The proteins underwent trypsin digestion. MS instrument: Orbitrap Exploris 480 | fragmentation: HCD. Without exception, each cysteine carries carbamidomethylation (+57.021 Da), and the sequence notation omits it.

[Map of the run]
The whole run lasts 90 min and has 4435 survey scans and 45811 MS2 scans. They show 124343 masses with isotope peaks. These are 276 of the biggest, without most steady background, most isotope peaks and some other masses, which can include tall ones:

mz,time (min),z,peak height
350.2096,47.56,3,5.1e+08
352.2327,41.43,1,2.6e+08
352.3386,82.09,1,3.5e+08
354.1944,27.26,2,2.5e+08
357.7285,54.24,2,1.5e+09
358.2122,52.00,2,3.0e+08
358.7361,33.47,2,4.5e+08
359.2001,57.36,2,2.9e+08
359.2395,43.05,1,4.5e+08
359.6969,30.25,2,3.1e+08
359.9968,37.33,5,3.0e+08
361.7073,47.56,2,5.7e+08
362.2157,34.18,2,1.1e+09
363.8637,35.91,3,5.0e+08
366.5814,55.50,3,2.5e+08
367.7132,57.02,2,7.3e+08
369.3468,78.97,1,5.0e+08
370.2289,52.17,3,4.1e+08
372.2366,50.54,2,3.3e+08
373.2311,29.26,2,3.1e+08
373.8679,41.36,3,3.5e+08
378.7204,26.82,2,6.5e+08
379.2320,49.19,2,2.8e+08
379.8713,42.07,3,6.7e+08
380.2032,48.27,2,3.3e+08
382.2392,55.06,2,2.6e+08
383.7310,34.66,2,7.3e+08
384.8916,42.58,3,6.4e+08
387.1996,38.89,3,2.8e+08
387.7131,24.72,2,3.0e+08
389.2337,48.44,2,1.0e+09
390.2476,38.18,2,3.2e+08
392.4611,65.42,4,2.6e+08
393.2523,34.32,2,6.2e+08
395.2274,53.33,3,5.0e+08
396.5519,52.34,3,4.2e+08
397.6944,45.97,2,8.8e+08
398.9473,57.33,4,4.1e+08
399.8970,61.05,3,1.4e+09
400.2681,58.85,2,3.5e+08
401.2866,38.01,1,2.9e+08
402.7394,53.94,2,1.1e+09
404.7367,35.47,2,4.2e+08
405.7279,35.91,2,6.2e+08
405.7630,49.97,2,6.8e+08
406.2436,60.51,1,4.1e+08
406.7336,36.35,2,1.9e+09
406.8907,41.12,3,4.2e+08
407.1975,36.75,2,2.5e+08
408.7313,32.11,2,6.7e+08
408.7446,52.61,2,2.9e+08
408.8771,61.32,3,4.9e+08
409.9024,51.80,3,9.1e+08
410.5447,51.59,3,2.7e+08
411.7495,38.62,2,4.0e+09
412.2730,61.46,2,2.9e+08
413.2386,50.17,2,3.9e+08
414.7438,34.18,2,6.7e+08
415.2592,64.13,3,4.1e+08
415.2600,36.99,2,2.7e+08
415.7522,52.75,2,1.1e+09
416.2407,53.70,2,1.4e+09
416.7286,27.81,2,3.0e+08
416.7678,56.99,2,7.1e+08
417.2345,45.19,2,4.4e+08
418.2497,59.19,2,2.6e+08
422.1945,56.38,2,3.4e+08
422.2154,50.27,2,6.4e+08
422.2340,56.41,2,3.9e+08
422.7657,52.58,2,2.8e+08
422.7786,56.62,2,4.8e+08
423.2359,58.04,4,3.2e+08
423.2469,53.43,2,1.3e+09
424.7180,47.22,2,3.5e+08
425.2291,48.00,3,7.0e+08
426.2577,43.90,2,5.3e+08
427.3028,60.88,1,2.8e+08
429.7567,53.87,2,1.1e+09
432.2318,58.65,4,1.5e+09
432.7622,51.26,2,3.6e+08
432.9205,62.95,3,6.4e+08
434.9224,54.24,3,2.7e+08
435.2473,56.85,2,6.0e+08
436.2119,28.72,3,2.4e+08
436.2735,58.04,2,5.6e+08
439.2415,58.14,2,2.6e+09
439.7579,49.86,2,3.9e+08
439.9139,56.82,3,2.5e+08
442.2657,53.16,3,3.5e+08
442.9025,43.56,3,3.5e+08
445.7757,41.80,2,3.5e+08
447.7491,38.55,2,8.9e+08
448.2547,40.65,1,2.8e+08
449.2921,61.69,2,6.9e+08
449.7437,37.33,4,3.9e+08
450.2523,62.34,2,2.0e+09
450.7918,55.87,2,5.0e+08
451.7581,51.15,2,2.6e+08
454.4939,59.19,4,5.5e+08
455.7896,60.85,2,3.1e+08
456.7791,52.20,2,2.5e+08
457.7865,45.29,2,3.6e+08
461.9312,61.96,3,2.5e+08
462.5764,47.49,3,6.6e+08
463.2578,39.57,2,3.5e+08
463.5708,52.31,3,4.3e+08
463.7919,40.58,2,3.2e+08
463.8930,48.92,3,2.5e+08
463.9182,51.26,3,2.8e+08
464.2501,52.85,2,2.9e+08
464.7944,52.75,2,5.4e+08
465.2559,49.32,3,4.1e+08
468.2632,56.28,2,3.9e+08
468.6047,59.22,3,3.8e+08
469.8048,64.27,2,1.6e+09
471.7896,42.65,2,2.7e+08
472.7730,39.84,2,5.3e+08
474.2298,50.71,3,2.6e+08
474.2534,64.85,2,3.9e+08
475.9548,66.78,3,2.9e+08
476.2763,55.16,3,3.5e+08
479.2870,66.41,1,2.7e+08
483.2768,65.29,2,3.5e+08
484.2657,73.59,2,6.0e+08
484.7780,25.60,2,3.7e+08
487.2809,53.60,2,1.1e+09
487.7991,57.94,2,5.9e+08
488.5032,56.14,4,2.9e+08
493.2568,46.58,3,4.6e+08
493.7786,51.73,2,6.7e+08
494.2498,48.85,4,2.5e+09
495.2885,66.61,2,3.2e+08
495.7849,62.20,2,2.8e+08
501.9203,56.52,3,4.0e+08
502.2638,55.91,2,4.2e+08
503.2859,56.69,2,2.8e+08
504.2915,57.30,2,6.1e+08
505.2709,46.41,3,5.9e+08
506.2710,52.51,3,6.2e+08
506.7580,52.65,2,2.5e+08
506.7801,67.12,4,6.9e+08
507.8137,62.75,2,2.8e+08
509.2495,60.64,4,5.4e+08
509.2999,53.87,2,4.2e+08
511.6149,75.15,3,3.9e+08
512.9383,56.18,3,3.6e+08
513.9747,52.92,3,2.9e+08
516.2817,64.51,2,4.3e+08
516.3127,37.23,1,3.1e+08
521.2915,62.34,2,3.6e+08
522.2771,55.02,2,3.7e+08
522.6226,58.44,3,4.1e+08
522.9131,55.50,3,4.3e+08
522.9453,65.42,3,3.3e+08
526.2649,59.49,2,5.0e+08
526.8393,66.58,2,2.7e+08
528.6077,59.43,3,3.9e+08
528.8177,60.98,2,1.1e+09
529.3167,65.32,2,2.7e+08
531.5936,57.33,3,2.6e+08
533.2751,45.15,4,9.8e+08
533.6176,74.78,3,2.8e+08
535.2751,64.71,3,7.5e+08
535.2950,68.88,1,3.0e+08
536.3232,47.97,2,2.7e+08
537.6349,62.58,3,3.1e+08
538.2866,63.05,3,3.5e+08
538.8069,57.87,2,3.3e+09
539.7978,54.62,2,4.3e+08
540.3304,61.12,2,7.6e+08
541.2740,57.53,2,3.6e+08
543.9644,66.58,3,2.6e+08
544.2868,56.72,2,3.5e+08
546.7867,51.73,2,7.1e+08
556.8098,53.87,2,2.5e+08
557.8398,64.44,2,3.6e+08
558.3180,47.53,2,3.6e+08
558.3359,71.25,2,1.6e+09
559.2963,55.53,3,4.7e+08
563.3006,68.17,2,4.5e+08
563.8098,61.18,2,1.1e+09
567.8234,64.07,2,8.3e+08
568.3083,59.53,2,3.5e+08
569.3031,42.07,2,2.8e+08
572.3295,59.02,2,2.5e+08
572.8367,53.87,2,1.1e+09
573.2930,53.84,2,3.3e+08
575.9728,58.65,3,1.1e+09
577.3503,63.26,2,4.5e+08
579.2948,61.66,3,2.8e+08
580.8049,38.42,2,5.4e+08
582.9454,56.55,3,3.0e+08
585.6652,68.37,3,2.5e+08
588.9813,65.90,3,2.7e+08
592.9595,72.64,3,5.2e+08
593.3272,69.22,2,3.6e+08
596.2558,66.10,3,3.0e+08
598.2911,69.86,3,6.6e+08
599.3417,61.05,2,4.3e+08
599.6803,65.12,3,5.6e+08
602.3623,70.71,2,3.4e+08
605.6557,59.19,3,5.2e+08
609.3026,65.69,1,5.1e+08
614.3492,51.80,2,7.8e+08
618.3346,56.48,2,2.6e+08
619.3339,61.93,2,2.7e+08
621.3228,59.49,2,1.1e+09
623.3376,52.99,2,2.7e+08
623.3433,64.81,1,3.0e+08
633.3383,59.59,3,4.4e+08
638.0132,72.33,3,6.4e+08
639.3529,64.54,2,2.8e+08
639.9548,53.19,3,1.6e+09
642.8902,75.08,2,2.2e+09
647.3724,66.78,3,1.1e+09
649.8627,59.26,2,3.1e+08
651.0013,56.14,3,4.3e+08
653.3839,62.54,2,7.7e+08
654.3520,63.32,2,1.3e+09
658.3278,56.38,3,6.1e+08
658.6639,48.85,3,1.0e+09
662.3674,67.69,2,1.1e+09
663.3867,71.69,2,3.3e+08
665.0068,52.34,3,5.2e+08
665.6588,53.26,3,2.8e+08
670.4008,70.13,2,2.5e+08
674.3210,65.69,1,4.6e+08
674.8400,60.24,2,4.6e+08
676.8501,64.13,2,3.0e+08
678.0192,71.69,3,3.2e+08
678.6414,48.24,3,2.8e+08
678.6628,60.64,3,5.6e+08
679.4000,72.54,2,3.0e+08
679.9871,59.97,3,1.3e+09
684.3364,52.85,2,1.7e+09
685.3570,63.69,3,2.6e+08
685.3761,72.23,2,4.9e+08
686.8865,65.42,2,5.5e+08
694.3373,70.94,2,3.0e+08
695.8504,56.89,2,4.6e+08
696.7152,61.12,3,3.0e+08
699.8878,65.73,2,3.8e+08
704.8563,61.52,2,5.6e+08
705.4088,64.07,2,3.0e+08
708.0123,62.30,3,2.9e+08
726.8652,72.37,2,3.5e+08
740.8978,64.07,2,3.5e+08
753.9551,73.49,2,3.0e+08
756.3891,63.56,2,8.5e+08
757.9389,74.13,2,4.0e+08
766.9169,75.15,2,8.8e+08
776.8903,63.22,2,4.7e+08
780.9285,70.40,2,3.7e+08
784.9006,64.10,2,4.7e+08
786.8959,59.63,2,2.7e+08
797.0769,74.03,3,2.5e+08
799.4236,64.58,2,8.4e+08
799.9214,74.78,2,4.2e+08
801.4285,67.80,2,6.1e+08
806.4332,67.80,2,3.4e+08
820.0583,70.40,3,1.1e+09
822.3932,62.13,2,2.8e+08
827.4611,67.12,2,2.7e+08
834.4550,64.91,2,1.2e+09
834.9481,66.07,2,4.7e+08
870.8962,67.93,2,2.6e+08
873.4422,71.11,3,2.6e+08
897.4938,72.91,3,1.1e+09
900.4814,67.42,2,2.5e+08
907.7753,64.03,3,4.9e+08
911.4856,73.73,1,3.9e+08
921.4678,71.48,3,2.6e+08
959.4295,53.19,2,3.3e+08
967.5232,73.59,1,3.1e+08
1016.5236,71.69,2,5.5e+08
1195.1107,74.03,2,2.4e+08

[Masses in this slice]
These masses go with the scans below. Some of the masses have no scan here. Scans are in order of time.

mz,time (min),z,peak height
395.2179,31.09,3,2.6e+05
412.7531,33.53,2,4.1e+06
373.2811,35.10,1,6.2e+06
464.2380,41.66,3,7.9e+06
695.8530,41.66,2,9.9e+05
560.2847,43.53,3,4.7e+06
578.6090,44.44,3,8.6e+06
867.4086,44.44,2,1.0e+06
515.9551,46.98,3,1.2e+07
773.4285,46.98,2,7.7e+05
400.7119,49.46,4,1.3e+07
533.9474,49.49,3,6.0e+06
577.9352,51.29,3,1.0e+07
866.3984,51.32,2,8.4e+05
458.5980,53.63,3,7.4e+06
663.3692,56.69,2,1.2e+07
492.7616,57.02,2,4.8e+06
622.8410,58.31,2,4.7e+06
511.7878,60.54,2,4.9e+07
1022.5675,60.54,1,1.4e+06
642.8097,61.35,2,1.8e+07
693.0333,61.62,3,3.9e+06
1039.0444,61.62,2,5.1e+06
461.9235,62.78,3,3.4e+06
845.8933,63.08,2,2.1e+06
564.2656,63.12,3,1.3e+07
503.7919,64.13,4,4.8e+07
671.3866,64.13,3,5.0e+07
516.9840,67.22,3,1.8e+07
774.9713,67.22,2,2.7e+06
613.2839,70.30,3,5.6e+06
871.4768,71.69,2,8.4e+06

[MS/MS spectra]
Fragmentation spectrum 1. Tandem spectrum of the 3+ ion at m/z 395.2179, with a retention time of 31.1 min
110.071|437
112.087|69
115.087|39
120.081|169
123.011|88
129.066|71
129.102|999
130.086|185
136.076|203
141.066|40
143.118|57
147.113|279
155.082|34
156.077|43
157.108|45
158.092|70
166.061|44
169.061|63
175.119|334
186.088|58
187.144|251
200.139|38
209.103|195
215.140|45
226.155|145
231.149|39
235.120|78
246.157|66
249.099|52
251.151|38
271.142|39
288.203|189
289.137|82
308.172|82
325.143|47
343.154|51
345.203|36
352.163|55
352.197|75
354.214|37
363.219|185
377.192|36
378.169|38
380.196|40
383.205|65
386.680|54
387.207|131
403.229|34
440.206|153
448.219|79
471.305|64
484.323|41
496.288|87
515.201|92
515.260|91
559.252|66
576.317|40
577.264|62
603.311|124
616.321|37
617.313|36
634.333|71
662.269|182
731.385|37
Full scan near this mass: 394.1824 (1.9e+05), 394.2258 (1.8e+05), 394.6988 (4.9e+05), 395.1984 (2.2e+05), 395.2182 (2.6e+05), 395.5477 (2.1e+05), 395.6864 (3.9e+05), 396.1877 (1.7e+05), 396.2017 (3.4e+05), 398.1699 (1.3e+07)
Marked peaks: -
Candidate: none found

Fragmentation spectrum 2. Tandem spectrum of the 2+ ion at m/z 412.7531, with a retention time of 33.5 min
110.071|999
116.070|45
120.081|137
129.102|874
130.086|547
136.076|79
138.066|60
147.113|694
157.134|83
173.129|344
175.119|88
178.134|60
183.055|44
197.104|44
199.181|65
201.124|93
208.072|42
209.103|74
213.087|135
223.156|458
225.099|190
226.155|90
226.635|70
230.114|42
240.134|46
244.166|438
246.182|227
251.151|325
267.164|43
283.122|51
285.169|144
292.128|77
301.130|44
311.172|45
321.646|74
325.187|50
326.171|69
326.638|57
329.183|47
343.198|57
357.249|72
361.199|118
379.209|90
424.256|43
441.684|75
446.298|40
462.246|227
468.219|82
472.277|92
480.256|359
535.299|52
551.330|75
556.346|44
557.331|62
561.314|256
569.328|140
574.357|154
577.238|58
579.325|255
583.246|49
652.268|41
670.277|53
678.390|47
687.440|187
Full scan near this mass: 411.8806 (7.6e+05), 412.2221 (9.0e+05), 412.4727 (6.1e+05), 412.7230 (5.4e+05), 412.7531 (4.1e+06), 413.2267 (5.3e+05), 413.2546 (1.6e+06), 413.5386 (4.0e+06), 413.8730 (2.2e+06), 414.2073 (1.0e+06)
Marked peaks: 147.113: y1 | 246.182: y2 | 446.298: y4 | 574.357: y5 | 687.440: y6 | 251.151: b2 | 379.209: b3 | 480.256: b4 | 579.325: b5 | 678.390: b6 | 129.102: y1-H2O | 130.086: y1-NH3 | 556.346: y5-H2O | 557.331: y5-NH3 | 361.199: b3-H2O | 462.246: b4-H2O | 561.314: b5-H2O | 223.156: a2 | 551.330: a5 | 173.129: internal-TV-CO | 201.124: internal-TV | 230.114: internal-QT | 311.172: internal-QTV-H2O | 325.187: internal-IQT-H2O | 329.183: internal-QTV | 343.198: internal-IQT | 110.071: imm(H)
Candidate: HIQTVVK
Chance of being right: 0.99

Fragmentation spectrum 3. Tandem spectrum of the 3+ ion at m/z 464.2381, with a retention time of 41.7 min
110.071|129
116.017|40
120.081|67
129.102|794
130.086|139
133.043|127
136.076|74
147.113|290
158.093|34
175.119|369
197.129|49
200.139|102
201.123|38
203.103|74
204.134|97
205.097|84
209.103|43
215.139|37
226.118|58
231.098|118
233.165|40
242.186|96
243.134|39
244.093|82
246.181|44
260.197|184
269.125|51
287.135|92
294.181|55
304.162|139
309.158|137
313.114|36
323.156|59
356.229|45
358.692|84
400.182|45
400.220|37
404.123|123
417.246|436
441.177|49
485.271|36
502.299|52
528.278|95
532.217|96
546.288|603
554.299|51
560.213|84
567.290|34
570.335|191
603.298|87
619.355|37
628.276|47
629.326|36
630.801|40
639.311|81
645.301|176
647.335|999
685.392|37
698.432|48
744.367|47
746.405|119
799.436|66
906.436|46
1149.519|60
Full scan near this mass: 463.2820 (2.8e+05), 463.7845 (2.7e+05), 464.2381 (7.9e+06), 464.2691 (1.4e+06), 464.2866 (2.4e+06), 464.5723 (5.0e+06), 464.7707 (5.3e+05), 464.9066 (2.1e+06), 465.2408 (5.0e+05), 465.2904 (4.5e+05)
Marked peaks: 175.119: y1 | 304.162: y2 | 417.246: y3 | 546.288: y4 | 647.335: y5 | 746.405: y6 | 906.436: y7 | 1149.519: y9 | 639.311: y10^2+ | 242.186: b2 | 356.229: b3 | 485.271: b4 | 645.301: b5 | 323.156: b5^2+ | 744.367: b6 | 158.093: y1-NH3 | 287.135: y2-NH3 | 400.220: y3-NH3 | 528.278: y4-H2O | 629.326: y5-H2O | 630.801: y10-NH3^2+ | 628.276: b5-NH3 | 201.123: internal-VT | 203.103: internal-TE-CO | 215.139: internal-EI-CO | 231.098: internal-TE | 243.134: internal-EI | 244.093: internal-NE | 404.123: internal-NEC | 532.217: internal-KNEC | 133.043: imm(C(cam))
Candidate: IKNECVTEIER
Chance of being right: 0.99

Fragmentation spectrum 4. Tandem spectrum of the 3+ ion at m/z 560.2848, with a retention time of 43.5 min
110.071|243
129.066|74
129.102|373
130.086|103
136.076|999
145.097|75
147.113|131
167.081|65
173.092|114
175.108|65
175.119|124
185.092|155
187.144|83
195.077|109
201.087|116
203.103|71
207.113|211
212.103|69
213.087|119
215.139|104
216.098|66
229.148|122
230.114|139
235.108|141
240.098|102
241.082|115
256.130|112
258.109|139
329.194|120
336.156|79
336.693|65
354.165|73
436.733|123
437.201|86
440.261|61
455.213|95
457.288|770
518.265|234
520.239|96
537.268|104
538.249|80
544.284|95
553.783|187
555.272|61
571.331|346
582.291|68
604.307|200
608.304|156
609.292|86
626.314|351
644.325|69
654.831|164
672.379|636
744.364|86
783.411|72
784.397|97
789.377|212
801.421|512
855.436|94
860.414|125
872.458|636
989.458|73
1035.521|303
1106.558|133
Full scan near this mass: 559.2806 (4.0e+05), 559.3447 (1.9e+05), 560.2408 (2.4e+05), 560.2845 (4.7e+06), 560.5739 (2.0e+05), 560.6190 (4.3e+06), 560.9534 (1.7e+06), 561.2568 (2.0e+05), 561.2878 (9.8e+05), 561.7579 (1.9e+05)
Marked peaks: 147.113: y1 | 457.288: y4 | 229.148: y4^2+ | 571.331: y5 | 672.379: y6 | 336.693: y6^2+ | 801.421: y7 | 872.458: y8 | 436.733: y8^2+ | 1035.521: y9 | 518.265: y9^2+ | 1106.558: y10 | 553.783: y10^2+ | 604.307: y11^2+ | 654.831: y12^2+ | 258.109: b2 | 644.325: b6 | 129.102: y1-H2O | 130.086: y1-NH3 | 440.261: y4-NH3 | 783.411: y7-H2O | 784.397: y7-NH3 | 855.436: y8-NH3 | 240.098: b2-H2O | 241.082: b2-NH3 | 354.165: b3-NH3 | 455.213: b4-NH3 | 555.272: b5-H2O | 626.314: b6-H2O | 789.377: b7-H2O | 860.414: b8-H2O | 989.458: b9-H2O | 230.114: a2 | 145.097: internal-TA-CO | 173.092: internal-TA | 175.108: internal-TT-CO | 185.092: internal-TT-H2O | 187.144: internal-LT-CO | 201.087: internal-AE | 203.103: internal-TT | 207.113: internal-AY-CO | 212.103: internal-NP | 215.139: internal-LT | 216.098: internal-TN | 235.108: internal-AY | 336.156: internal-TAY | 437.201: internal-TTAY | 136.076: imm(Y)
Candidate: QELTTAYAETNPGRK
Chance of being right: 0.99

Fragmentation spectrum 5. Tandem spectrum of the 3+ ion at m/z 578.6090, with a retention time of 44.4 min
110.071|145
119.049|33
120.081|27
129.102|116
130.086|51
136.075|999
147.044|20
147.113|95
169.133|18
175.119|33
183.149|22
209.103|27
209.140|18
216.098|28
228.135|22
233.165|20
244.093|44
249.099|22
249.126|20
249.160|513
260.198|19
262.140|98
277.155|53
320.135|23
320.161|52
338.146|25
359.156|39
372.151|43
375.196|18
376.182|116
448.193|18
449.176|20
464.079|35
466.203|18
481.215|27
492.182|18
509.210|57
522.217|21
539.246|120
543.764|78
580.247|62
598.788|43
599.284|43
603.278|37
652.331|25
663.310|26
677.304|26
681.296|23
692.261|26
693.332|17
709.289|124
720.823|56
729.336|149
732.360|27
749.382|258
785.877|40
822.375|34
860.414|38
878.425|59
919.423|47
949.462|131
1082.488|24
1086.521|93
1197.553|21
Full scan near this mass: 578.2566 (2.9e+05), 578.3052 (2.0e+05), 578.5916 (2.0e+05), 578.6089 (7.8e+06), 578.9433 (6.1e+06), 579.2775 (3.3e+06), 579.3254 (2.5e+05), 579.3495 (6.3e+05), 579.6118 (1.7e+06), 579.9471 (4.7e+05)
Marked peaks: 147.113: y1 | 262.140: y2 | 376.182: y3 | 539.246: y4 | 652.331: y5 | 749.382: y6 | 375.196: y6^2+ | 878.425: y7 | 949.462: y8 | 1086.521: y9 | 543.764: y9^2+ | 729.336: y12^2+ | 785.877: y13^2+ | 277.155: b2 | 1082.488: b9 | 129.102: y1-H2O | 130.086: y1-NH3 | 359.156: y3-NH3 | 522.217: y4-NH3 | 732.360: y6-NH3 | 860.414: y7-H2O | 1197.553: y10-NH3 | 598.788: y10-H2O^2+ | 599.284: y10-NH3^2+ | 663.310: y11-H2O^2+ | 720.823: y12-NH3^2+ | 249.160: a2 | 209.103: internal-HA | 216.098: internal-NE-CO | 228.135: internal-IN | 244.093: internal-NE | 320.135: internal-HAE-H2O | 338.146: internal-HAE | 372.151: internal-NEQ | 466.203: internal-EQHA | 509.210: internal-NEQH | 603.278: internal-PLYND | 110.071: imm(H) | 136.075: imm(Y)
Candidate: YINEQHAEPLYNDK
Chance of being right: 0.99

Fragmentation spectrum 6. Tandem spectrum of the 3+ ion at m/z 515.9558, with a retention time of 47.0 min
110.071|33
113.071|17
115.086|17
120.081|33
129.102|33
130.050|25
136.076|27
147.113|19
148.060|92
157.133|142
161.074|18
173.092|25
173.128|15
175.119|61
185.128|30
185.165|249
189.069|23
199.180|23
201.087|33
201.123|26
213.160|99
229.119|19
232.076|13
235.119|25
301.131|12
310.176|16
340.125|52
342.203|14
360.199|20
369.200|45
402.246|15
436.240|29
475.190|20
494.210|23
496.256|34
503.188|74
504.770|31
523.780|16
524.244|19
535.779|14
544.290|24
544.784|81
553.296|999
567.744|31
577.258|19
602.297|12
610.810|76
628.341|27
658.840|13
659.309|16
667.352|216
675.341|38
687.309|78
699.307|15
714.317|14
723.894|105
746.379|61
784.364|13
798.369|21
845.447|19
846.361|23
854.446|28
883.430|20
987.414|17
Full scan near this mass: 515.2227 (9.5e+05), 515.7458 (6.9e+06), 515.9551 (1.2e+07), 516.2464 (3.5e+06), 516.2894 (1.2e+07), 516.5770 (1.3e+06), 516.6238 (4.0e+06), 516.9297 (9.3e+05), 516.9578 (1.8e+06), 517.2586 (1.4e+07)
Marked peaks: 175.119: y1 | 402.246: y3 | 628.341: y5 | 436.240: y7^2+ | 504.770: y8^2+ | 553.296: y9^2+ | 610.810: y10^2+ | 667.352: y11^2+ | 723.894: y12^2+ | 213.160: b2 | 854.446: y7-NH3 | 496.256: y8-NH3^2+ | 544.290: y9-H2O^2+ | 544.784: y9-NH3^2+ | 602.297: y10-NH3^2+ | 658.840: y11-NH3^2+ | 185.165: a2 | 201.123: internal-LD-CO | 229.119: internal-LD | 235.119: internal-PH | 342.203: internal-LLD | 110.071: imm(H)
Candidate: VLLDPHSRPENLR
Chance of being right: 0.99

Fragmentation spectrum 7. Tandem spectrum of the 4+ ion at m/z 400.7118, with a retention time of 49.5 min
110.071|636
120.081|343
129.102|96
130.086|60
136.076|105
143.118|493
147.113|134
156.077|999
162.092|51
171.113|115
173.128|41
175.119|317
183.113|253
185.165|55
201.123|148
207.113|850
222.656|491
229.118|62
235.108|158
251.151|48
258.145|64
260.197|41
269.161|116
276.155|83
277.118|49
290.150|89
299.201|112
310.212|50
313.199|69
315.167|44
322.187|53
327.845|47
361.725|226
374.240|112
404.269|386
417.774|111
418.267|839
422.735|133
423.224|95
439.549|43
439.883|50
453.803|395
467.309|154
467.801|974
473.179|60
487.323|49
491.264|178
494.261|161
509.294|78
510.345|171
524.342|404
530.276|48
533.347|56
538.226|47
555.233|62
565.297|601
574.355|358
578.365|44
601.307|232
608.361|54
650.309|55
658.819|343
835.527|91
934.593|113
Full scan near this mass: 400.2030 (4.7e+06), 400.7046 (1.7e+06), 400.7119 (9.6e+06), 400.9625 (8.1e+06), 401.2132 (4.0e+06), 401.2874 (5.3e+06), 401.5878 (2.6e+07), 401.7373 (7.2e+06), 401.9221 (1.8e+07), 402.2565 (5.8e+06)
Marked peaks: 175.119: y1 | 222.656: y3^2+ | 422.735: y7^2+ | 491.264: y8^2+ | 327.845: y8^3+ | 601.307: y10^2+ | 658.819: y11^2+ | 439.549: y11^3+ | 171.113: b2 | 650.309: y11-NH3^2+ | 143.118: a2 | 473.179: internal-DGYH | 110.071: imm(H) | 136.076: imm(Y) | 439.883: y11^3+ iso1
Candidate: AVIDGYHVEGDLRR
Chance of being right: 0.99

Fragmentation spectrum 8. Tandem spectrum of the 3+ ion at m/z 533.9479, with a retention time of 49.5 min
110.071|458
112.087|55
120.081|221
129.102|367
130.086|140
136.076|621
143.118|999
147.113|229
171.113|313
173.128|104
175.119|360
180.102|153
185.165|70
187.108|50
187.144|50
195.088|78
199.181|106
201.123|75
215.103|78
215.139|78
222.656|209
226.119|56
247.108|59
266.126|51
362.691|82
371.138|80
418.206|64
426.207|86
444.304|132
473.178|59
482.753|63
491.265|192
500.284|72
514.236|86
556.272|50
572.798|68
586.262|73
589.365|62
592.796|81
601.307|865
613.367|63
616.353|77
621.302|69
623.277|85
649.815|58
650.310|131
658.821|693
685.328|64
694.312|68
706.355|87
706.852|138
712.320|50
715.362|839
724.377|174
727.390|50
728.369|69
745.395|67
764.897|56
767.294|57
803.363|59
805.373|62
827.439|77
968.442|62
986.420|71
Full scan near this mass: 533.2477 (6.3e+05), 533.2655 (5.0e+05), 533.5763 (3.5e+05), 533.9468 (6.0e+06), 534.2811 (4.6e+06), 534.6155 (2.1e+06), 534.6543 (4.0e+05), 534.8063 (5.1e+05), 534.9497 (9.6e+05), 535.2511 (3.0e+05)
The same neutral mass as scan 7, in a different charge state and at about the same time. Recurring here: that scan's b2, y1, y3^2+, y8^2+, y10^2+ and y11^2+.
Marked peaks: 175.119: y1 | 444.304: y3 | 222.656: y3^2+ | 616.353: y5 | 745.395: y6 | 491.265: y8^2+ | 572.798: y9^2+ | 601.307: y10^2+ | 658.821: y11^2+ | 715.362: y12^2+ | 764.897: y13^2+ | 171.113: b2 | 727.390: y6-H2O | 728.369: y6-NH3 | 827.439: y7-NH3 | 482.753: y8-NH3^2+ | 592.796: y10-NH3^2+ | 649.815: y11-H2O^2+ | 650.310: y11-NH3^2+ | 706.355: y12-H2O^2+ | 706.852: y12-NH3^2+ | 143.118: a2 | 473.178: internal-DGYH | 110.071: imm(H) | 112.087: imm(R-NH3) | 136.076: imm(Y)
Candidate: AVIDGYHVEGDLRR
Chance of being right: 0.99

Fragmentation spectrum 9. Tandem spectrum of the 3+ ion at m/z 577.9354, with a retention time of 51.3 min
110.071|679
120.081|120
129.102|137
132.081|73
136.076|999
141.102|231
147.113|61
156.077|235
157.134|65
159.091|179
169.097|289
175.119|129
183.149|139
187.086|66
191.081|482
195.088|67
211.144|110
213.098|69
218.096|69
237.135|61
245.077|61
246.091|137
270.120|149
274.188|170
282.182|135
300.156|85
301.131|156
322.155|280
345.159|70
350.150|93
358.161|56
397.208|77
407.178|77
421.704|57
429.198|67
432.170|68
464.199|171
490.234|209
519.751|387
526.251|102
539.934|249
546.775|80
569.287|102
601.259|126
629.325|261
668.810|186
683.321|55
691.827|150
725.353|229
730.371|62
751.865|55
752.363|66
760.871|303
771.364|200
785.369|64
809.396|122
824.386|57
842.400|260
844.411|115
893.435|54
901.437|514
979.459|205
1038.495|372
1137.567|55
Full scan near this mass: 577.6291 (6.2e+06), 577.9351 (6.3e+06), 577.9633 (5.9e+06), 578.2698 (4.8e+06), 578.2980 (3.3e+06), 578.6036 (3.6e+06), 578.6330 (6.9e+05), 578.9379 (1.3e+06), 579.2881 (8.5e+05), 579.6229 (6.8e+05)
Marked peaks: 175.119: y1 | 274.188: y2 | 629.325: y5 | 730.371: y6 | 844.411: y7 | 901.437: y8 | 1038.495: y9 | 519.751: y9^2+ | 1137.567: y10 | 569.287: y10^2+ | 691.827: y12^2+ | 350.150: b2 | 407.178: b6-H2O^2+ | 322.155: a2 | 195.088: internal-HG | 218.096: internal-NM-CO | 237.135: internal-VH | 246.091: internal-NM | 301.131: internal-WN | 345.159: internal-NMV | 358.161: internal-EEV | 432.170: internal-WNM | 110.071: imm(H) | 136.076: imm(Y) | 159.091: imm(W)
Candidate: YWNMVHGNTPEEVR
Chance of being right: 0.99
Probably mixed in: LPALDEIHAGLHGHGGH/3 at m/z 577.63, with 156.077: y1 | 211.144: b2 | 213.098: y2 | 270.120: y3 | 282.182: b3 | 464.199: y5 | 601.259: y6 | 771.364: y8 | 842.400: y9 | 979.459: y10

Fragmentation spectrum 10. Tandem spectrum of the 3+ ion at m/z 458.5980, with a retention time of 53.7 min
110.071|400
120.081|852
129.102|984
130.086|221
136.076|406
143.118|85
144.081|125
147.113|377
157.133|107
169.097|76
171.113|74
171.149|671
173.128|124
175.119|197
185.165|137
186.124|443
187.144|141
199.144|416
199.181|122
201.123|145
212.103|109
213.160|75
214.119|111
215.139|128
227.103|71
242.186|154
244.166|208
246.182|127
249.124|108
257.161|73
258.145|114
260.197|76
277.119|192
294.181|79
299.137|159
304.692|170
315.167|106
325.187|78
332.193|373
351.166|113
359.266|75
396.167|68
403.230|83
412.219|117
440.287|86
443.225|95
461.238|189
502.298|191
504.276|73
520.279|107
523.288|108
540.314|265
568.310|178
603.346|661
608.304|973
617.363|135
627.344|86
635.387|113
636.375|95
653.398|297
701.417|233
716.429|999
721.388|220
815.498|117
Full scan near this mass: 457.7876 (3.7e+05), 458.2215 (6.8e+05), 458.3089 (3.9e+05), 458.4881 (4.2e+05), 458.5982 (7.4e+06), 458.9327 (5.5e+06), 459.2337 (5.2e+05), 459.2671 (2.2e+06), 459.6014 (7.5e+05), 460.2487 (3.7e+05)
Marked peaks: 147.113: y1 | 332.193: y3 | 461.238: y4 | 608.304: y5 | 721.388: y6 | 523.288: y9^2+ | 242.186: b2 | 540.314: b5 | 653.398: b6 | 129.102: y1-H2O | 130.086: y1-NH3 | 257.161: y2-H2O | 258.145: y2-NH3 | 315.167: y3-NH3 | 443.225: y4-H2O | 635.387: b6-H2O | 636.375: b6-NH3 | 299.137: internal-SPN | 325.187: internal-PNL | 412.219: internal-SPNL | 120.081: imm(F)
Candidate: LKSPNLIFEGQK
Chance of being right: 0.99

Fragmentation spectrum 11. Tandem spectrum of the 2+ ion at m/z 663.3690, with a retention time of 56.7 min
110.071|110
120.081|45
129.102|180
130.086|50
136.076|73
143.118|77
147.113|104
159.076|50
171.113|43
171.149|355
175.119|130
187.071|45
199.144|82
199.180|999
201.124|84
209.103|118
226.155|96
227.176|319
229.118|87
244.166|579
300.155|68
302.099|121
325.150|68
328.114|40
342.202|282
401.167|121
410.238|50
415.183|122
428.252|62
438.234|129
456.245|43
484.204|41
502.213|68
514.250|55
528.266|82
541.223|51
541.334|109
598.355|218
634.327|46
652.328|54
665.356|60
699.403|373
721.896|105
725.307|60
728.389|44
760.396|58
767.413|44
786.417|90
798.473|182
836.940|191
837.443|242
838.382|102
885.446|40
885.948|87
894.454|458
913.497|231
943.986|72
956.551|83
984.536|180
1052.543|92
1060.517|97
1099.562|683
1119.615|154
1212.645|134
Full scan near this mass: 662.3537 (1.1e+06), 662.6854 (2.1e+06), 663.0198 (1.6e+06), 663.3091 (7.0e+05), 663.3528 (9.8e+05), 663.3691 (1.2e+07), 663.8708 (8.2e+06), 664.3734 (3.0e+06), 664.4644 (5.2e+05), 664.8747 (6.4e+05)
Marked peaks: 147.113: y1 | 244.166: y2 | 541.334: y5 | 598.355: y6 | 699.403: y7 | 798.473: y8 | 913.497: y9 | 984.536: y10 | 1099.562: y11 | 1212.645: y12 | 227.176: b2 | 342.202: b3 | 528.266: b5 | 728.389: b7 | 129.102: y1-H2O | 130.086: y1-NH3 | 226.155: y2-H2O | 199.180: a2 | 159.076: internal-TG | 187.071: internal-DA | 201.124: internal-VT | 229.118: internal-LD | 300.155: internal-LDA | 302.099: internal-DAD | 401.167: internal-DADV | 415.183: internal-LDAD
Candidate: ILDADVTGPSIPK
Chance of being right: 0.99

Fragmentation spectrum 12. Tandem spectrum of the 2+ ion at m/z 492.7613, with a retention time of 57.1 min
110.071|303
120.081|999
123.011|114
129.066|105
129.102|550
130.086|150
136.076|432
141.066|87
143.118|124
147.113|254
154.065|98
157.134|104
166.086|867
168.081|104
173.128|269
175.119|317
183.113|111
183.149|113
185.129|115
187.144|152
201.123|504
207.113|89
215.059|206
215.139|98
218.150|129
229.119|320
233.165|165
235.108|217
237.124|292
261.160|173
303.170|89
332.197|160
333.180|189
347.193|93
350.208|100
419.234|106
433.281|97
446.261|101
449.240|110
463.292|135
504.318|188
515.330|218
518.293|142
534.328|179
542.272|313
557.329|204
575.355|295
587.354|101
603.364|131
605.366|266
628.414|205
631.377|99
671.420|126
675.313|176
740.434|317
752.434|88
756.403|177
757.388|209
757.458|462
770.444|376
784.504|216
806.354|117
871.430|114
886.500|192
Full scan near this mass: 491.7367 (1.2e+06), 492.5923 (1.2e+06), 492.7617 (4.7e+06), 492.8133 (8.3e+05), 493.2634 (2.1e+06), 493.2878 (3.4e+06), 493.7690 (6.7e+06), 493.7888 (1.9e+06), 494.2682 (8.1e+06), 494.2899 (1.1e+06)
Marked peaks: 175.119: y1 | 542.272: y4 | 756.403: y6 | 871.430: y7 | 229.119: b2 | 201.123: a2 | 120.081: imm(F) | 136.076: imm(Y)
Candidate: LDTIGFYR
Chance of being right: 0.90

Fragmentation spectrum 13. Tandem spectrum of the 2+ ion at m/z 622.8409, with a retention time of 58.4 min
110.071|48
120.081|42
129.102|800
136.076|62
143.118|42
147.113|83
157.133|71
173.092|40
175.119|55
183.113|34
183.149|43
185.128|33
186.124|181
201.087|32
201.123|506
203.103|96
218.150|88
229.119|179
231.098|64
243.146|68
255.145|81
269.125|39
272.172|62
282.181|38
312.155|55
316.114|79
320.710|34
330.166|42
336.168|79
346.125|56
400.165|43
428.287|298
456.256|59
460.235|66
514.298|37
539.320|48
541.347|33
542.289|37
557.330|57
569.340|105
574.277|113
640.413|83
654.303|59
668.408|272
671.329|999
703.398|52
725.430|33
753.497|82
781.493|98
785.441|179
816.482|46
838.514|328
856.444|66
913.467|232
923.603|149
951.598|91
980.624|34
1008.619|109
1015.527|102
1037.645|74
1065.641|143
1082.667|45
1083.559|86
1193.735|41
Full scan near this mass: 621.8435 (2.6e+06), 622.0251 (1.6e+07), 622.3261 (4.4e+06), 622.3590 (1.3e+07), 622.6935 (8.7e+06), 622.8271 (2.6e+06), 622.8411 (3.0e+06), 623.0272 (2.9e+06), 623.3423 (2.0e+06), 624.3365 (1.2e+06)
Marked peaks: 147.113: y1 | 703.398: y7 | 816.482: y8 | 201.087: b2 | 316.114: b3 | 129.102: y1-H2O | 173.092: a2
Candidate: AEDILLTADGVK
Chance of being right: 0.90
Probably mixed in: ALRDIVIGLGGKPNGMPR/3 at m/z 622.03, with 175.119: y1 | 185.128: b2 | 272.172: y2 | 456.256: b4 | 460.235: y4 | 569.340: b5 | 574.277: y5 | 668.408: b6 | 671.329: y6 | 781.493: b7 | 838.514: b8 | 856.444: y8 | 913.467: y9 | 951.598: b9 | 1008.619: b10 | 1065.641: b11 | 1193.735: b12

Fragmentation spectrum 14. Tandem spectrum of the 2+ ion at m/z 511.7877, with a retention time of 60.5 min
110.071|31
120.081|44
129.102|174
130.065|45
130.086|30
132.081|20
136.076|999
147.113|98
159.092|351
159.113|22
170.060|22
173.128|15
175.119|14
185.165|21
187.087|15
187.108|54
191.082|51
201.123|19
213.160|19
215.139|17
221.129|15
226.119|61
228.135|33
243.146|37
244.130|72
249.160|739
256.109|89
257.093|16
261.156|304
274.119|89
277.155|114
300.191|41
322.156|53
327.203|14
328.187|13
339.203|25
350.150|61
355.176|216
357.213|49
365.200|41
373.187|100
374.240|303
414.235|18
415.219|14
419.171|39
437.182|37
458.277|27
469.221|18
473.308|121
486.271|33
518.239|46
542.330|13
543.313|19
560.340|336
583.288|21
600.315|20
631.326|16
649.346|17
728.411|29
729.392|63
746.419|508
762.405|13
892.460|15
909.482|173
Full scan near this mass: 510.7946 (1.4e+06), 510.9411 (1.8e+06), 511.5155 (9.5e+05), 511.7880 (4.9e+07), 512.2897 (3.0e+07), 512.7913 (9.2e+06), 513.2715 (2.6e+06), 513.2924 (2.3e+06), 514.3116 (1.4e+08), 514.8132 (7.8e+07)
Marked peaks: 147.113: y1 | 261.156: y2 | 374.240: y3 | 473.308: y4 | 560.340: y5 | 746.419: y6 | 909.482: y7 | 277.155: b2 | 129.102: y1-H2O | 130.086: y1-NH3 | 243.146: y2-H2O | 244.130: y2-NH3 | 357.213: y3-NH3 | 542.330: y5-H2O | 543.313: y5-NH3 | 728.411: y6-H2O | 729.392: y6-NH3 | 365.200: y6-NH3^2+ | 892.460: y7-NH3 | 631.326: b5-H2O | 249.160: a2 | 159.113: internal-SV-CO | 185.165: internal-VL-CO | 187.108: internal-SV | 213.160: internal-VL | 228.135: internal-LN | 256.109: internal-WS-H2O | 274.119: internal-WS | 300.191: internal-SVL | 322.156: internal-YW-CO | 327.203: internal-VLN | 350.150: internal-YW | 355.176: internal-WSV-H2O | 373.187: internal-WSV | 414.235: internal-SVLN | 419.171: internal-YWS-H2O | 437.182: internal-YWS | 486.271: internal-WSVL | 136.076: imm(Y) | 159.092: imm(W)
Candidate: IYWSVLNK
Chance of being right: 0.99

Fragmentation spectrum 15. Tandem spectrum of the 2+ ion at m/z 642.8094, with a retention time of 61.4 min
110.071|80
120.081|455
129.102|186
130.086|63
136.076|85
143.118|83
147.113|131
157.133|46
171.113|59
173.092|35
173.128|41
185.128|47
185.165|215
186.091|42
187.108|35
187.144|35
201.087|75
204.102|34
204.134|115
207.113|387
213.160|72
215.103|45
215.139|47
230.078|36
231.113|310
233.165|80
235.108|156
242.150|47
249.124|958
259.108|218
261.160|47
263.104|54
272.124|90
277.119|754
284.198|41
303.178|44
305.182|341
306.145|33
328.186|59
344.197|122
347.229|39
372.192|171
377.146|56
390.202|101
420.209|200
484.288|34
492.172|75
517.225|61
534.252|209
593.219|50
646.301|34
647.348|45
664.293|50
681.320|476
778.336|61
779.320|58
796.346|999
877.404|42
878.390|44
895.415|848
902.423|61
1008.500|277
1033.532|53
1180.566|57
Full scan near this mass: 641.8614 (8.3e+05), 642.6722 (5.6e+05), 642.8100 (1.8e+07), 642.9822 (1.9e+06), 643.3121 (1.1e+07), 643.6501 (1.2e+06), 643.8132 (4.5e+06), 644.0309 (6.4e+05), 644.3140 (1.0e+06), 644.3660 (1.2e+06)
Marked peaks: 147.113: y1 | 204.134: y2 | 305.182: y3 | 420.209: y4 | 534.252: y5 | 681.320: y6 | 796.346: y7 | 895.415: y8 | 1008.500: y9 | 277.119: b2 | 390.202: b3 | 129.102: y1-H2O | 130.086: y1-NH3 | 187.108: y2-NH3 | 517.225: y5-NH3 | 664.293: y6-NH3 | 778.336: y7-H2O | 779.320: y7-NH3 | 877.404: y8-H2O | 878.390: y8-NH3 | 259.108: b2-H2O | 372.192: b3-H2O | 249.124: a2 | 185.165: internal-IV-CO | 213.160: internal-IV | 215.103: internal-VD | 230.078: internal-ND | 233.165: internal-FI-CO | 235.108: internal-DF-CO | 261.160: internal-FI | 263.104: internal-DF | 328.186: internal-IVD | 377.146: internal-DFN | 492.172: internal-DFND | 120.081: imm(F)
Candidate: EFIVDFNDTGK
Chance of being right: 0.99

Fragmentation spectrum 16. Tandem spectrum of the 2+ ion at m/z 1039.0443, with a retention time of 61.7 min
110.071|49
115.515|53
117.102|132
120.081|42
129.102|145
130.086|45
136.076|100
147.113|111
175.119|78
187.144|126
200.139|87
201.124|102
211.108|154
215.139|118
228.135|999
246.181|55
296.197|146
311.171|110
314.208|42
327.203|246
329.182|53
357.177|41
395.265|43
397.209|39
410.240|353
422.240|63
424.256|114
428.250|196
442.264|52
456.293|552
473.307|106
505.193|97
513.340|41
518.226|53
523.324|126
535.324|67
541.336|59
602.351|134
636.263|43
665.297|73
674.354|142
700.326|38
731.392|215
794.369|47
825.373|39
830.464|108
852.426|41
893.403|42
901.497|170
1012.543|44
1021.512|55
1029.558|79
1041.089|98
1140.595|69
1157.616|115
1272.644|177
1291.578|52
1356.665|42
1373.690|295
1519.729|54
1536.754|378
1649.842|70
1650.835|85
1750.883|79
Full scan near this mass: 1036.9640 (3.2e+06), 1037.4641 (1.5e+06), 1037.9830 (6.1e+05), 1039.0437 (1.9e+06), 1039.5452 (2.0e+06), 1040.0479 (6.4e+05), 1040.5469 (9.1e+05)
Marked peaks: 147.113: y1 | 246.181: y2 | 473.307: y4 | 602.351: y5 | 731.392: y6 | 830.464: y7 | 901.497: y8 | 1029.558: y9 | 1157.616: y10 | 1272.644: y11 | 1373.690: y12 | 1536.754: y13 | 1649.842: y14 | 1750.883: y15 | 228.135: b2 | 327.203: b3 | 428.250: b4 | 541.336: b5 | 129.102: y1-H2O | 130.086: y1-NH3 | 1140.595: y10-NH3 | 1356.665: y12-NH3 | 1519.729: y13-NH3 | 211.108: b2-NH3 | 410.240: b4-H2O | 523.324: b5-H2O | 200.139: a2 | 513.340: a5 | 187.144: internal-TI-CO | 201.124: internal-VT | 215.139: internal-TI | 296.197: internal-VTI-H2O | 311.171: internal-QVT-H2O | 314.208: internal-VTI | 329.182: internal-QVT | 357.177: internal-ENL | 442.264: internal-QVTI | 136.076: imm(Y) | 1650.835: y14 iso1
Candidate: VQVTIYTDQQAVEENLVK
Chance of being right: 0.99

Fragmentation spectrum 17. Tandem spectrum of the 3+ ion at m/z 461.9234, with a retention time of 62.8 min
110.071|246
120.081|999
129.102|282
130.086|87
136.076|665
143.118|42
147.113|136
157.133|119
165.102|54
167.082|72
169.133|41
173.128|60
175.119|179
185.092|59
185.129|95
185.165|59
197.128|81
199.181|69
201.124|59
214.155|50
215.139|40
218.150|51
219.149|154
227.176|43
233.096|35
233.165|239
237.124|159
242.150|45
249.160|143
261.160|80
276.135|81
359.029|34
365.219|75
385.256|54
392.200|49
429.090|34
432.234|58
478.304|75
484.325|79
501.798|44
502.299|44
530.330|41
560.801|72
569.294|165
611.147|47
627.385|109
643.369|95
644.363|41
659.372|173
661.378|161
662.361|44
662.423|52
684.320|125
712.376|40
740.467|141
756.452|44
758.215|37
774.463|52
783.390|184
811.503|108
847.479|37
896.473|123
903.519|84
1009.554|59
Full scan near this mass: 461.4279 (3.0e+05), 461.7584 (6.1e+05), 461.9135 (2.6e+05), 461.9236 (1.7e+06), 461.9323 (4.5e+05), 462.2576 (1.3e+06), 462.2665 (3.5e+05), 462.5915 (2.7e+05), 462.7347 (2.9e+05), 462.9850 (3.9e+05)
Marked peaks: 175.119: y1 | 432.234: y3 | 569.294: y4 | 684.320: y5 | 783.390: y6 | 392.200: y6^2+ | 896.473: y7 | 1009.554: y8 | 560.801: y9-NH3^2+ | 219.149: a2 | 502.299: internal-FQLI | 110.071: imm(H) | 120.081: imm(F)
Candidate: VFQLIVDHAWR
Chance of being right: 0.99

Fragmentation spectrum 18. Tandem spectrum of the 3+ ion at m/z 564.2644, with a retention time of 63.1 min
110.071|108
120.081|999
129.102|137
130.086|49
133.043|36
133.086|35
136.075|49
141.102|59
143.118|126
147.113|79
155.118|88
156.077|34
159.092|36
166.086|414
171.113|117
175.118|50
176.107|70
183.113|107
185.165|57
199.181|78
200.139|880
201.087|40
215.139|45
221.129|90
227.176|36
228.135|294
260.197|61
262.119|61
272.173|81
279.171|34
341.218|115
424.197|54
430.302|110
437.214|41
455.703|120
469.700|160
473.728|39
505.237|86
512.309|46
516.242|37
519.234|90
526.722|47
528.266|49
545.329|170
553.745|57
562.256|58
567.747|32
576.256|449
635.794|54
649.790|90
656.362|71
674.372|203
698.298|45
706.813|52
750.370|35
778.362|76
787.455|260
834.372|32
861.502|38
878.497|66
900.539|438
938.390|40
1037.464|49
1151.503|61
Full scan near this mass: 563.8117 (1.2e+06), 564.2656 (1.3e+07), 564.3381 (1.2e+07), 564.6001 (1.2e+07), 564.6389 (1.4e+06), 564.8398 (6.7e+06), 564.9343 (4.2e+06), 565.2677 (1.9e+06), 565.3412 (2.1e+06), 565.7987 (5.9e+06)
Marked peaks: 166.086: y1 | 279.171: y2 | 171.113: b2 | 437.214: b4 | 778.362: b7 | 938.390: b8 | 469.700: b8^2+ | 1037.464: b9 | 519.234: b9^2+ | 1151.503: b10 | 576.256: b10^2+ | 649.790: b11^2+ | 706.813: b12^2+ | 567.747: b10-NH3^2+ | 698.298: b12-NH3^2+ | 143.118: a2 | 750.370: a7 | 110.071: imm(H) | 120.081: imm(F) | 133.043: imm(C(cam))
Candidate: VAEHFGHCVNFNIF
Chance of being right: 0.99

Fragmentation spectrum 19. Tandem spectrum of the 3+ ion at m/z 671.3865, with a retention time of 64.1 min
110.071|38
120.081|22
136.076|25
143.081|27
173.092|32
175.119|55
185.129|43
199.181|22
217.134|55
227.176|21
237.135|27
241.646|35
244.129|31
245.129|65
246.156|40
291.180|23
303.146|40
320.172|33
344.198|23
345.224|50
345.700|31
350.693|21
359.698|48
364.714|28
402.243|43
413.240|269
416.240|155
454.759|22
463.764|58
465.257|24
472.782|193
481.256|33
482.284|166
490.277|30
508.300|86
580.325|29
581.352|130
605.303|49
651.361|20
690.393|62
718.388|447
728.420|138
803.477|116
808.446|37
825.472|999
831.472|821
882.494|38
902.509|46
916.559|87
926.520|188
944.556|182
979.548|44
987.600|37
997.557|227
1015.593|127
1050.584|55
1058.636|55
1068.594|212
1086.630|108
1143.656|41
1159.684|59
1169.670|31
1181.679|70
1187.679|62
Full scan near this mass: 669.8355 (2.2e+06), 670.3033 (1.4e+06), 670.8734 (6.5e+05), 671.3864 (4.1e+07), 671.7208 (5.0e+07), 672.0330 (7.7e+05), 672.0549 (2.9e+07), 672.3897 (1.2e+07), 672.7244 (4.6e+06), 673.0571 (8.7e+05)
Marked peaks: 175.119: y1 | 246.156: y2 | 345.224: y3 | 482.284: y4 | 241.646: y4^2+ | 581.352: y5 | 291.180: y5^2+ | 728.420: y6 | 364.714: y6^2+ | 825.472: y7 | 413.240: y7^2+ | 926.520: y8 | 463.764: y8^2+ | 997.557: y9 | 1068.594: y10 | 1181.679: y11 | 320.172: b2 | 605.303: b5 | 718.388: b6 | 359.698: b6^2+ | 831.472: b7 | 416.240: b7^2+ | 944.556: b8 | 472.782: b8^2+ | 1015.593: b9 | 508.300: b9^2+ | 1086.630: b10 | 1187.679: b11 | 465.257: y4-NH3 | 808.446: y7-NH3 | 454.759: y8-H2O^2+ | 979.548: y9-H2O | 490.277: y9-H2O^2+ | 1050.584: y10-H2O | 303.146: b2-NH3 | 350.693: b6-H2O^2+ | 1169.670: b11-H2O | 690.393: a6 | 803.477: a7 | 916.559: a8 | 987.600: a9 | 1058.636: a10 | 1159.684: a11 | 143.081: internal-AA | 173.092: internal-AT | 185.129: internal-IA | 199.181: internal-LI-CO | 217.134: internal-PF-CO | 227.176: internal-LI | 237.135: internal-VH | 244.129: internal-AAT | 245.129: internal-PF | 344.198: internal-PFV | 481.256: internal-PFVH | 580.325: internal-PFVHV | 651.361: internal-PFVHVA | 110.071: imm(H) | 120.081: imm(F) | 136.076: imm(Y)
Candidate: YRPTSLIIAATPFVHVAR
Chance of being right: 0.99

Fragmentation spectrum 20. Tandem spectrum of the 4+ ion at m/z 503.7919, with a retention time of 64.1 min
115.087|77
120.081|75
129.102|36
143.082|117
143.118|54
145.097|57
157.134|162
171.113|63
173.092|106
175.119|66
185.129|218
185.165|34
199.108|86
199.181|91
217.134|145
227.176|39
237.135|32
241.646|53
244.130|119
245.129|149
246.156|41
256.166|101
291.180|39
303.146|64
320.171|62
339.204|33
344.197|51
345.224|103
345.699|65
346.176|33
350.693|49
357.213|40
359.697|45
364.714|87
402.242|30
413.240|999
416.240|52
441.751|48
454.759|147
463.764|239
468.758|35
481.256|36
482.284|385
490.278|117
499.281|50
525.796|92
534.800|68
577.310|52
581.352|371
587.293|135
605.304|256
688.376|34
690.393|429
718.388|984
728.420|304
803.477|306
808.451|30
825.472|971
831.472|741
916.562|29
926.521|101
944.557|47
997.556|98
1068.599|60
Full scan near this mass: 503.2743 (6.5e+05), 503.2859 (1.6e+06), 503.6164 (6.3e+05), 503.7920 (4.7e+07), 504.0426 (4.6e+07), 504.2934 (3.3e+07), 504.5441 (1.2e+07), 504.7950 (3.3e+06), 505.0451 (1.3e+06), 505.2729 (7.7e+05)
Same neutral mass as scan 19, in a different charge state and at about the same time. Recurring here: that scan's y6, y6^2+, y7, y7^2+, y8, y8^2+, y9 and y10.
Marked peaks: 175.119: y1 | 246.156: y2 | 345.224: y3 | 482.284: y4 | 241.646: y4^2+ | 581.352: y5 | 291.180: y5^2+ | 728.420: y6 | 364.714: y6^2+ | 825.472: y7 | 413.240: y7^2+ | 926.521: y8 | 463.764: y8^2+ | 997.556: y9 | 499.281: y9^2+ | 1068.599: y10 | 534.800: y10^2+ | 320.171: b2 | 605.304: b5 | 718.388: b6 | 359.697: b6^2+ | 831.472: b7 | 416.240: b7^2+ | 944.557: b8 | 808.451: y7-NH3 | 454.759: y8-H2O^2+ | 490.278: y9-H2O^2+ | 525.796: y10-H2O^2+ | 303.146: b2-NH3 | 587.293: b5-H2O | 350.693: b6-H2O^2+ | 577.310: a5 | 690.393: a6 | 803.477: a7 | 916.562: a8 | 115.087: internal-AA-CO | 143.082: internal-AA | 143.118: internal-VA-CO | 145.097: internal-AT-CO | 157.134: internal-IA-CO | 171.113: internal-VA | 173.092: internal-AT | 185.129: internal-IA | 199.108: internal-PT | 199.181: internal-LI-CO | 217.134: internal-PF-CO | 227.176: internal-LI | 237.135: internal-VH | 244.130: internal-AAT | 245.129: internal-PF | 256.166: internal-IAA | 344.197: internal-PFV | 346.176: internal-TPF | 357.213: internal-IAAT | 481.256: internal-PFVH | 120.081: imm(F)
Candidate: YRPTSLIIAATPFVHVAR
Chance of being right: 0.99

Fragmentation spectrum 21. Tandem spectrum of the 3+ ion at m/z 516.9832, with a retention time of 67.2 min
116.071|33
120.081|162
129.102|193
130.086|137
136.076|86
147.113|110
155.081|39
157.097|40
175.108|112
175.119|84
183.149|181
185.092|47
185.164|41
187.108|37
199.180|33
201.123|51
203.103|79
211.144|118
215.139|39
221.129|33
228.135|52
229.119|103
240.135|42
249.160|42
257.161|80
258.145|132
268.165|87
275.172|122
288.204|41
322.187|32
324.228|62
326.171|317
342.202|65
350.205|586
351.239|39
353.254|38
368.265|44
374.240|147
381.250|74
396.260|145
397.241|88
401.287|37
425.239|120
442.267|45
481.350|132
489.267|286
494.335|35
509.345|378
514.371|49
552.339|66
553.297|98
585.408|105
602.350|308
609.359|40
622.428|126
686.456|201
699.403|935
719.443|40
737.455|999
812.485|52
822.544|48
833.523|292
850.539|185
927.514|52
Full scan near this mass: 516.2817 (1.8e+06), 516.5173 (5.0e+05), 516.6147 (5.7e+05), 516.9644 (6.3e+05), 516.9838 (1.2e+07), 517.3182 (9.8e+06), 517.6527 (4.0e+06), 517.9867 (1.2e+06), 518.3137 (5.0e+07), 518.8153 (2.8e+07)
Marked peaks: 147.113: y1 | 275.172: y2 | 374.240: y3 | 489.267: y4 | 602.350: y5 | 699.403: y6 | 350.205: y6^2+ | 812.485: y7 | 927.514: y8 | 396.260: b4 | 509.345: b5 | 622.428: b6 | 737.455: b7 | 850.539: b8 | 129.102: y1-H2O | 130.086: y1-NH3 | 257.161: y2-H2O | 258.145: y2-NH3 | 719.443: b7-H2O | 368.265: a4 | 481.350: a5 | 822.544: a8 | 155.081: internal-GP | 183.149: internal-PI-CO | 201.123: internal-LD-CO | 211.144: internal-PI | 228.135: internal-VQ | 229.119: internal-LD | 268.165: internal-GPI | 324.228: internal-PIL | 326.171: internal-DLP | 342.202: internal-LLD | 381.250: internal-GPIL | 425.239: internal-PLDV | 552.339: internal-PILLD | 553.297: internal-PLDVQ
Candidate: KGPILLDLPLDVQK
Chance of being right: 0.99

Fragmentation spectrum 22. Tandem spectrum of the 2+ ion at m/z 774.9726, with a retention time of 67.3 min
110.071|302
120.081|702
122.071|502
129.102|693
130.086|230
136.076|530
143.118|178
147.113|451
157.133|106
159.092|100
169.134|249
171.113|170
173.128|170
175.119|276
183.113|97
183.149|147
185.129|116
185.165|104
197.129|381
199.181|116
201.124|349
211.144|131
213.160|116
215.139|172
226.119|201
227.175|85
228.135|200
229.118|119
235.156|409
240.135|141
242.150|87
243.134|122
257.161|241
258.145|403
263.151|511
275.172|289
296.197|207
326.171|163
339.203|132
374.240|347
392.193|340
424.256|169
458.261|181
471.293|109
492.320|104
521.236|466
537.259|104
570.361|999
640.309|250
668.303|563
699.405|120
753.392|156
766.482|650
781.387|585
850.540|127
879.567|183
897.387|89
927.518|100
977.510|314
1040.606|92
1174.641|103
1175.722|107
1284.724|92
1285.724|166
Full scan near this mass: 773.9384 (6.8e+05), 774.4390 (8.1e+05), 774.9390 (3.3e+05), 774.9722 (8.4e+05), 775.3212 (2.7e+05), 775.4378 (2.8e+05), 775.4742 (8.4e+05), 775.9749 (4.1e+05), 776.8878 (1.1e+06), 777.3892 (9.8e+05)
Same neutral mass as scan 21, at another charge and at about the same time. The peaks in common include scan 21's b8, y1, y2, y3, y6 and y8.
Marked peaks: 147.113: y1 | 275.172: y2 | 374.240: y3 | 699.405: y6 | 927.518: y8 | 1040.606: y9 | 850.540: b8 | 129.102: y1-H2O | 130.086: y1-NH3 | 257.161: y2-H2O | 258.145: y2-NH3 | 492.320: b5-NH3
Candidate: KGPILLDLPLDVQK
Chance of being right: 0.90

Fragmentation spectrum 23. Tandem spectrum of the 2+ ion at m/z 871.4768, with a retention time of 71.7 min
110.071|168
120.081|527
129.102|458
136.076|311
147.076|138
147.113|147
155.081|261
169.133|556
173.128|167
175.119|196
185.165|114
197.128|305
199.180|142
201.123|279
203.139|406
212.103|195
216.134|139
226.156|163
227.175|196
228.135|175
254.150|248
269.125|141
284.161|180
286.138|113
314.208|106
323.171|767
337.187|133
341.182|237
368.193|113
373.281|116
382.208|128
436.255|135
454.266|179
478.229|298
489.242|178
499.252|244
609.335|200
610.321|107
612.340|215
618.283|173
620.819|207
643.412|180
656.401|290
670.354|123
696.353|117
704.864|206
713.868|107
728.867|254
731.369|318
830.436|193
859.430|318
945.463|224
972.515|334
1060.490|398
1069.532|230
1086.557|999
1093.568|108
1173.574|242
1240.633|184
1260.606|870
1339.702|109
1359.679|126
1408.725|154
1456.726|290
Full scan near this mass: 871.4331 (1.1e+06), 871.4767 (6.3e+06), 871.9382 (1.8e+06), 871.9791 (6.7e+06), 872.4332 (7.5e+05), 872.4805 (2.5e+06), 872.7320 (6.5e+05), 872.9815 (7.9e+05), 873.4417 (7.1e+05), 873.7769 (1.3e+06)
Marked peaks: 203.139: y2 | 656.401: y7 | 216.134: b2 | 478.229: b4 | 859.430: b8 | 972.515: b9 | 1086.557: b10 | 1240.633: b12 | 620.819: b12^2+ | 1339.702: b13 | 670.354: b13^2+ | 713.868: b14^2+ | 1069.532: b10-NH3 | 1408.725: b14-H2O | 704.864: b14-H2O^2+ | 254.150: internal-PGV | 269.125: internal-PNG | 314.208: internal-SLL | 341.182: internal-PGVS | 368.193: internal-NPGV | 382.208: internal-PNGI | 454.266: internal-PGVSL | 609.335: internal-PNGILN | 120.081: imm(F)
Candidate: SKFDPNGILNPGVSLLA
Chance of being right: 0.99

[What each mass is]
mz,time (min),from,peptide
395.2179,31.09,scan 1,unlabelled
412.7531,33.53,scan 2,HIQTVVK
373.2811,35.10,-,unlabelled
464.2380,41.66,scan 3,IKNECVTEIER
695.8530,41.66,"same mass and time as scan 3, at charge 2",IKNECVTEIER
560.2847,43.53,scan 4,QELTTAYAETNPGRK
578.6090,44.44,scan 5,YINEQHAEPLYNDK
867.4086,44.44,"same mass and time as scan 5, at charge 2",YINEQHAEPLYNDK
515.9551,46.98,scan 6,VLLDPHSRPENLR
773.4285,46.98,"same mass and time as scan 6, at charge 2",VLLDPHSRPENLR
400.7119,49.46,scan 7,AVIDGYHVEGDLRR
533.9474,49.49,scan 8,AVIDGYHVEGDLRR
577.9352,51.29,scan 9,YWNMVHGNTPEEVR
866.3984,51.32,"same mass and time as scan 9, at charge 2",YWNMVHGNTPEEVR
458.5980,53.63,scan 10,LKSPNLIFEGQK
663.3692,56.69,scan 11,ILDADVTGPSIPK
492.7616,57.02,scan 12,LDTIGFYR
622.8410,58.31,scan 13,AEDILLTADGVK
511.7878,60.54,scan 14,IYWSVLNK
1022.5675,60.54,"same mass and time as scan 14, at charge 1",IYWSVLNK
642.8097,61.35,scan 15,EFIVDFNDTGK
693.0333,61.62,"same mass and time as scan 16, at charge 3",VQVTIYTDQQAVEENLVK
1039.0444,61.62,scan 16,VQVTIYTDQQAVEENLVK
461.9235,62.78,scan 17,VFQLIVDHAWR
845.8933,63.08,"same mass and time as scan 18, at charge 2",VAEHFGHCVNFNIF
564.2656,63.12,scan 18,VAEHFGHCVNFNIF
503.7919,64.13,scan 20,YRPTSLIIAATPFVHVAR
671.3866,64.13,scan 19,YRPTSLIIAATPFVHVAR
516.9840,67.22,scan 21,KGPILLDLPLDVQK
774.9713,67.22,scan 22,KGPILLDLPLDVQK
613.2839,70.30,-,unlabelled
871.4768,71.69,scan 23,SKFDPNGILNPGVSLLA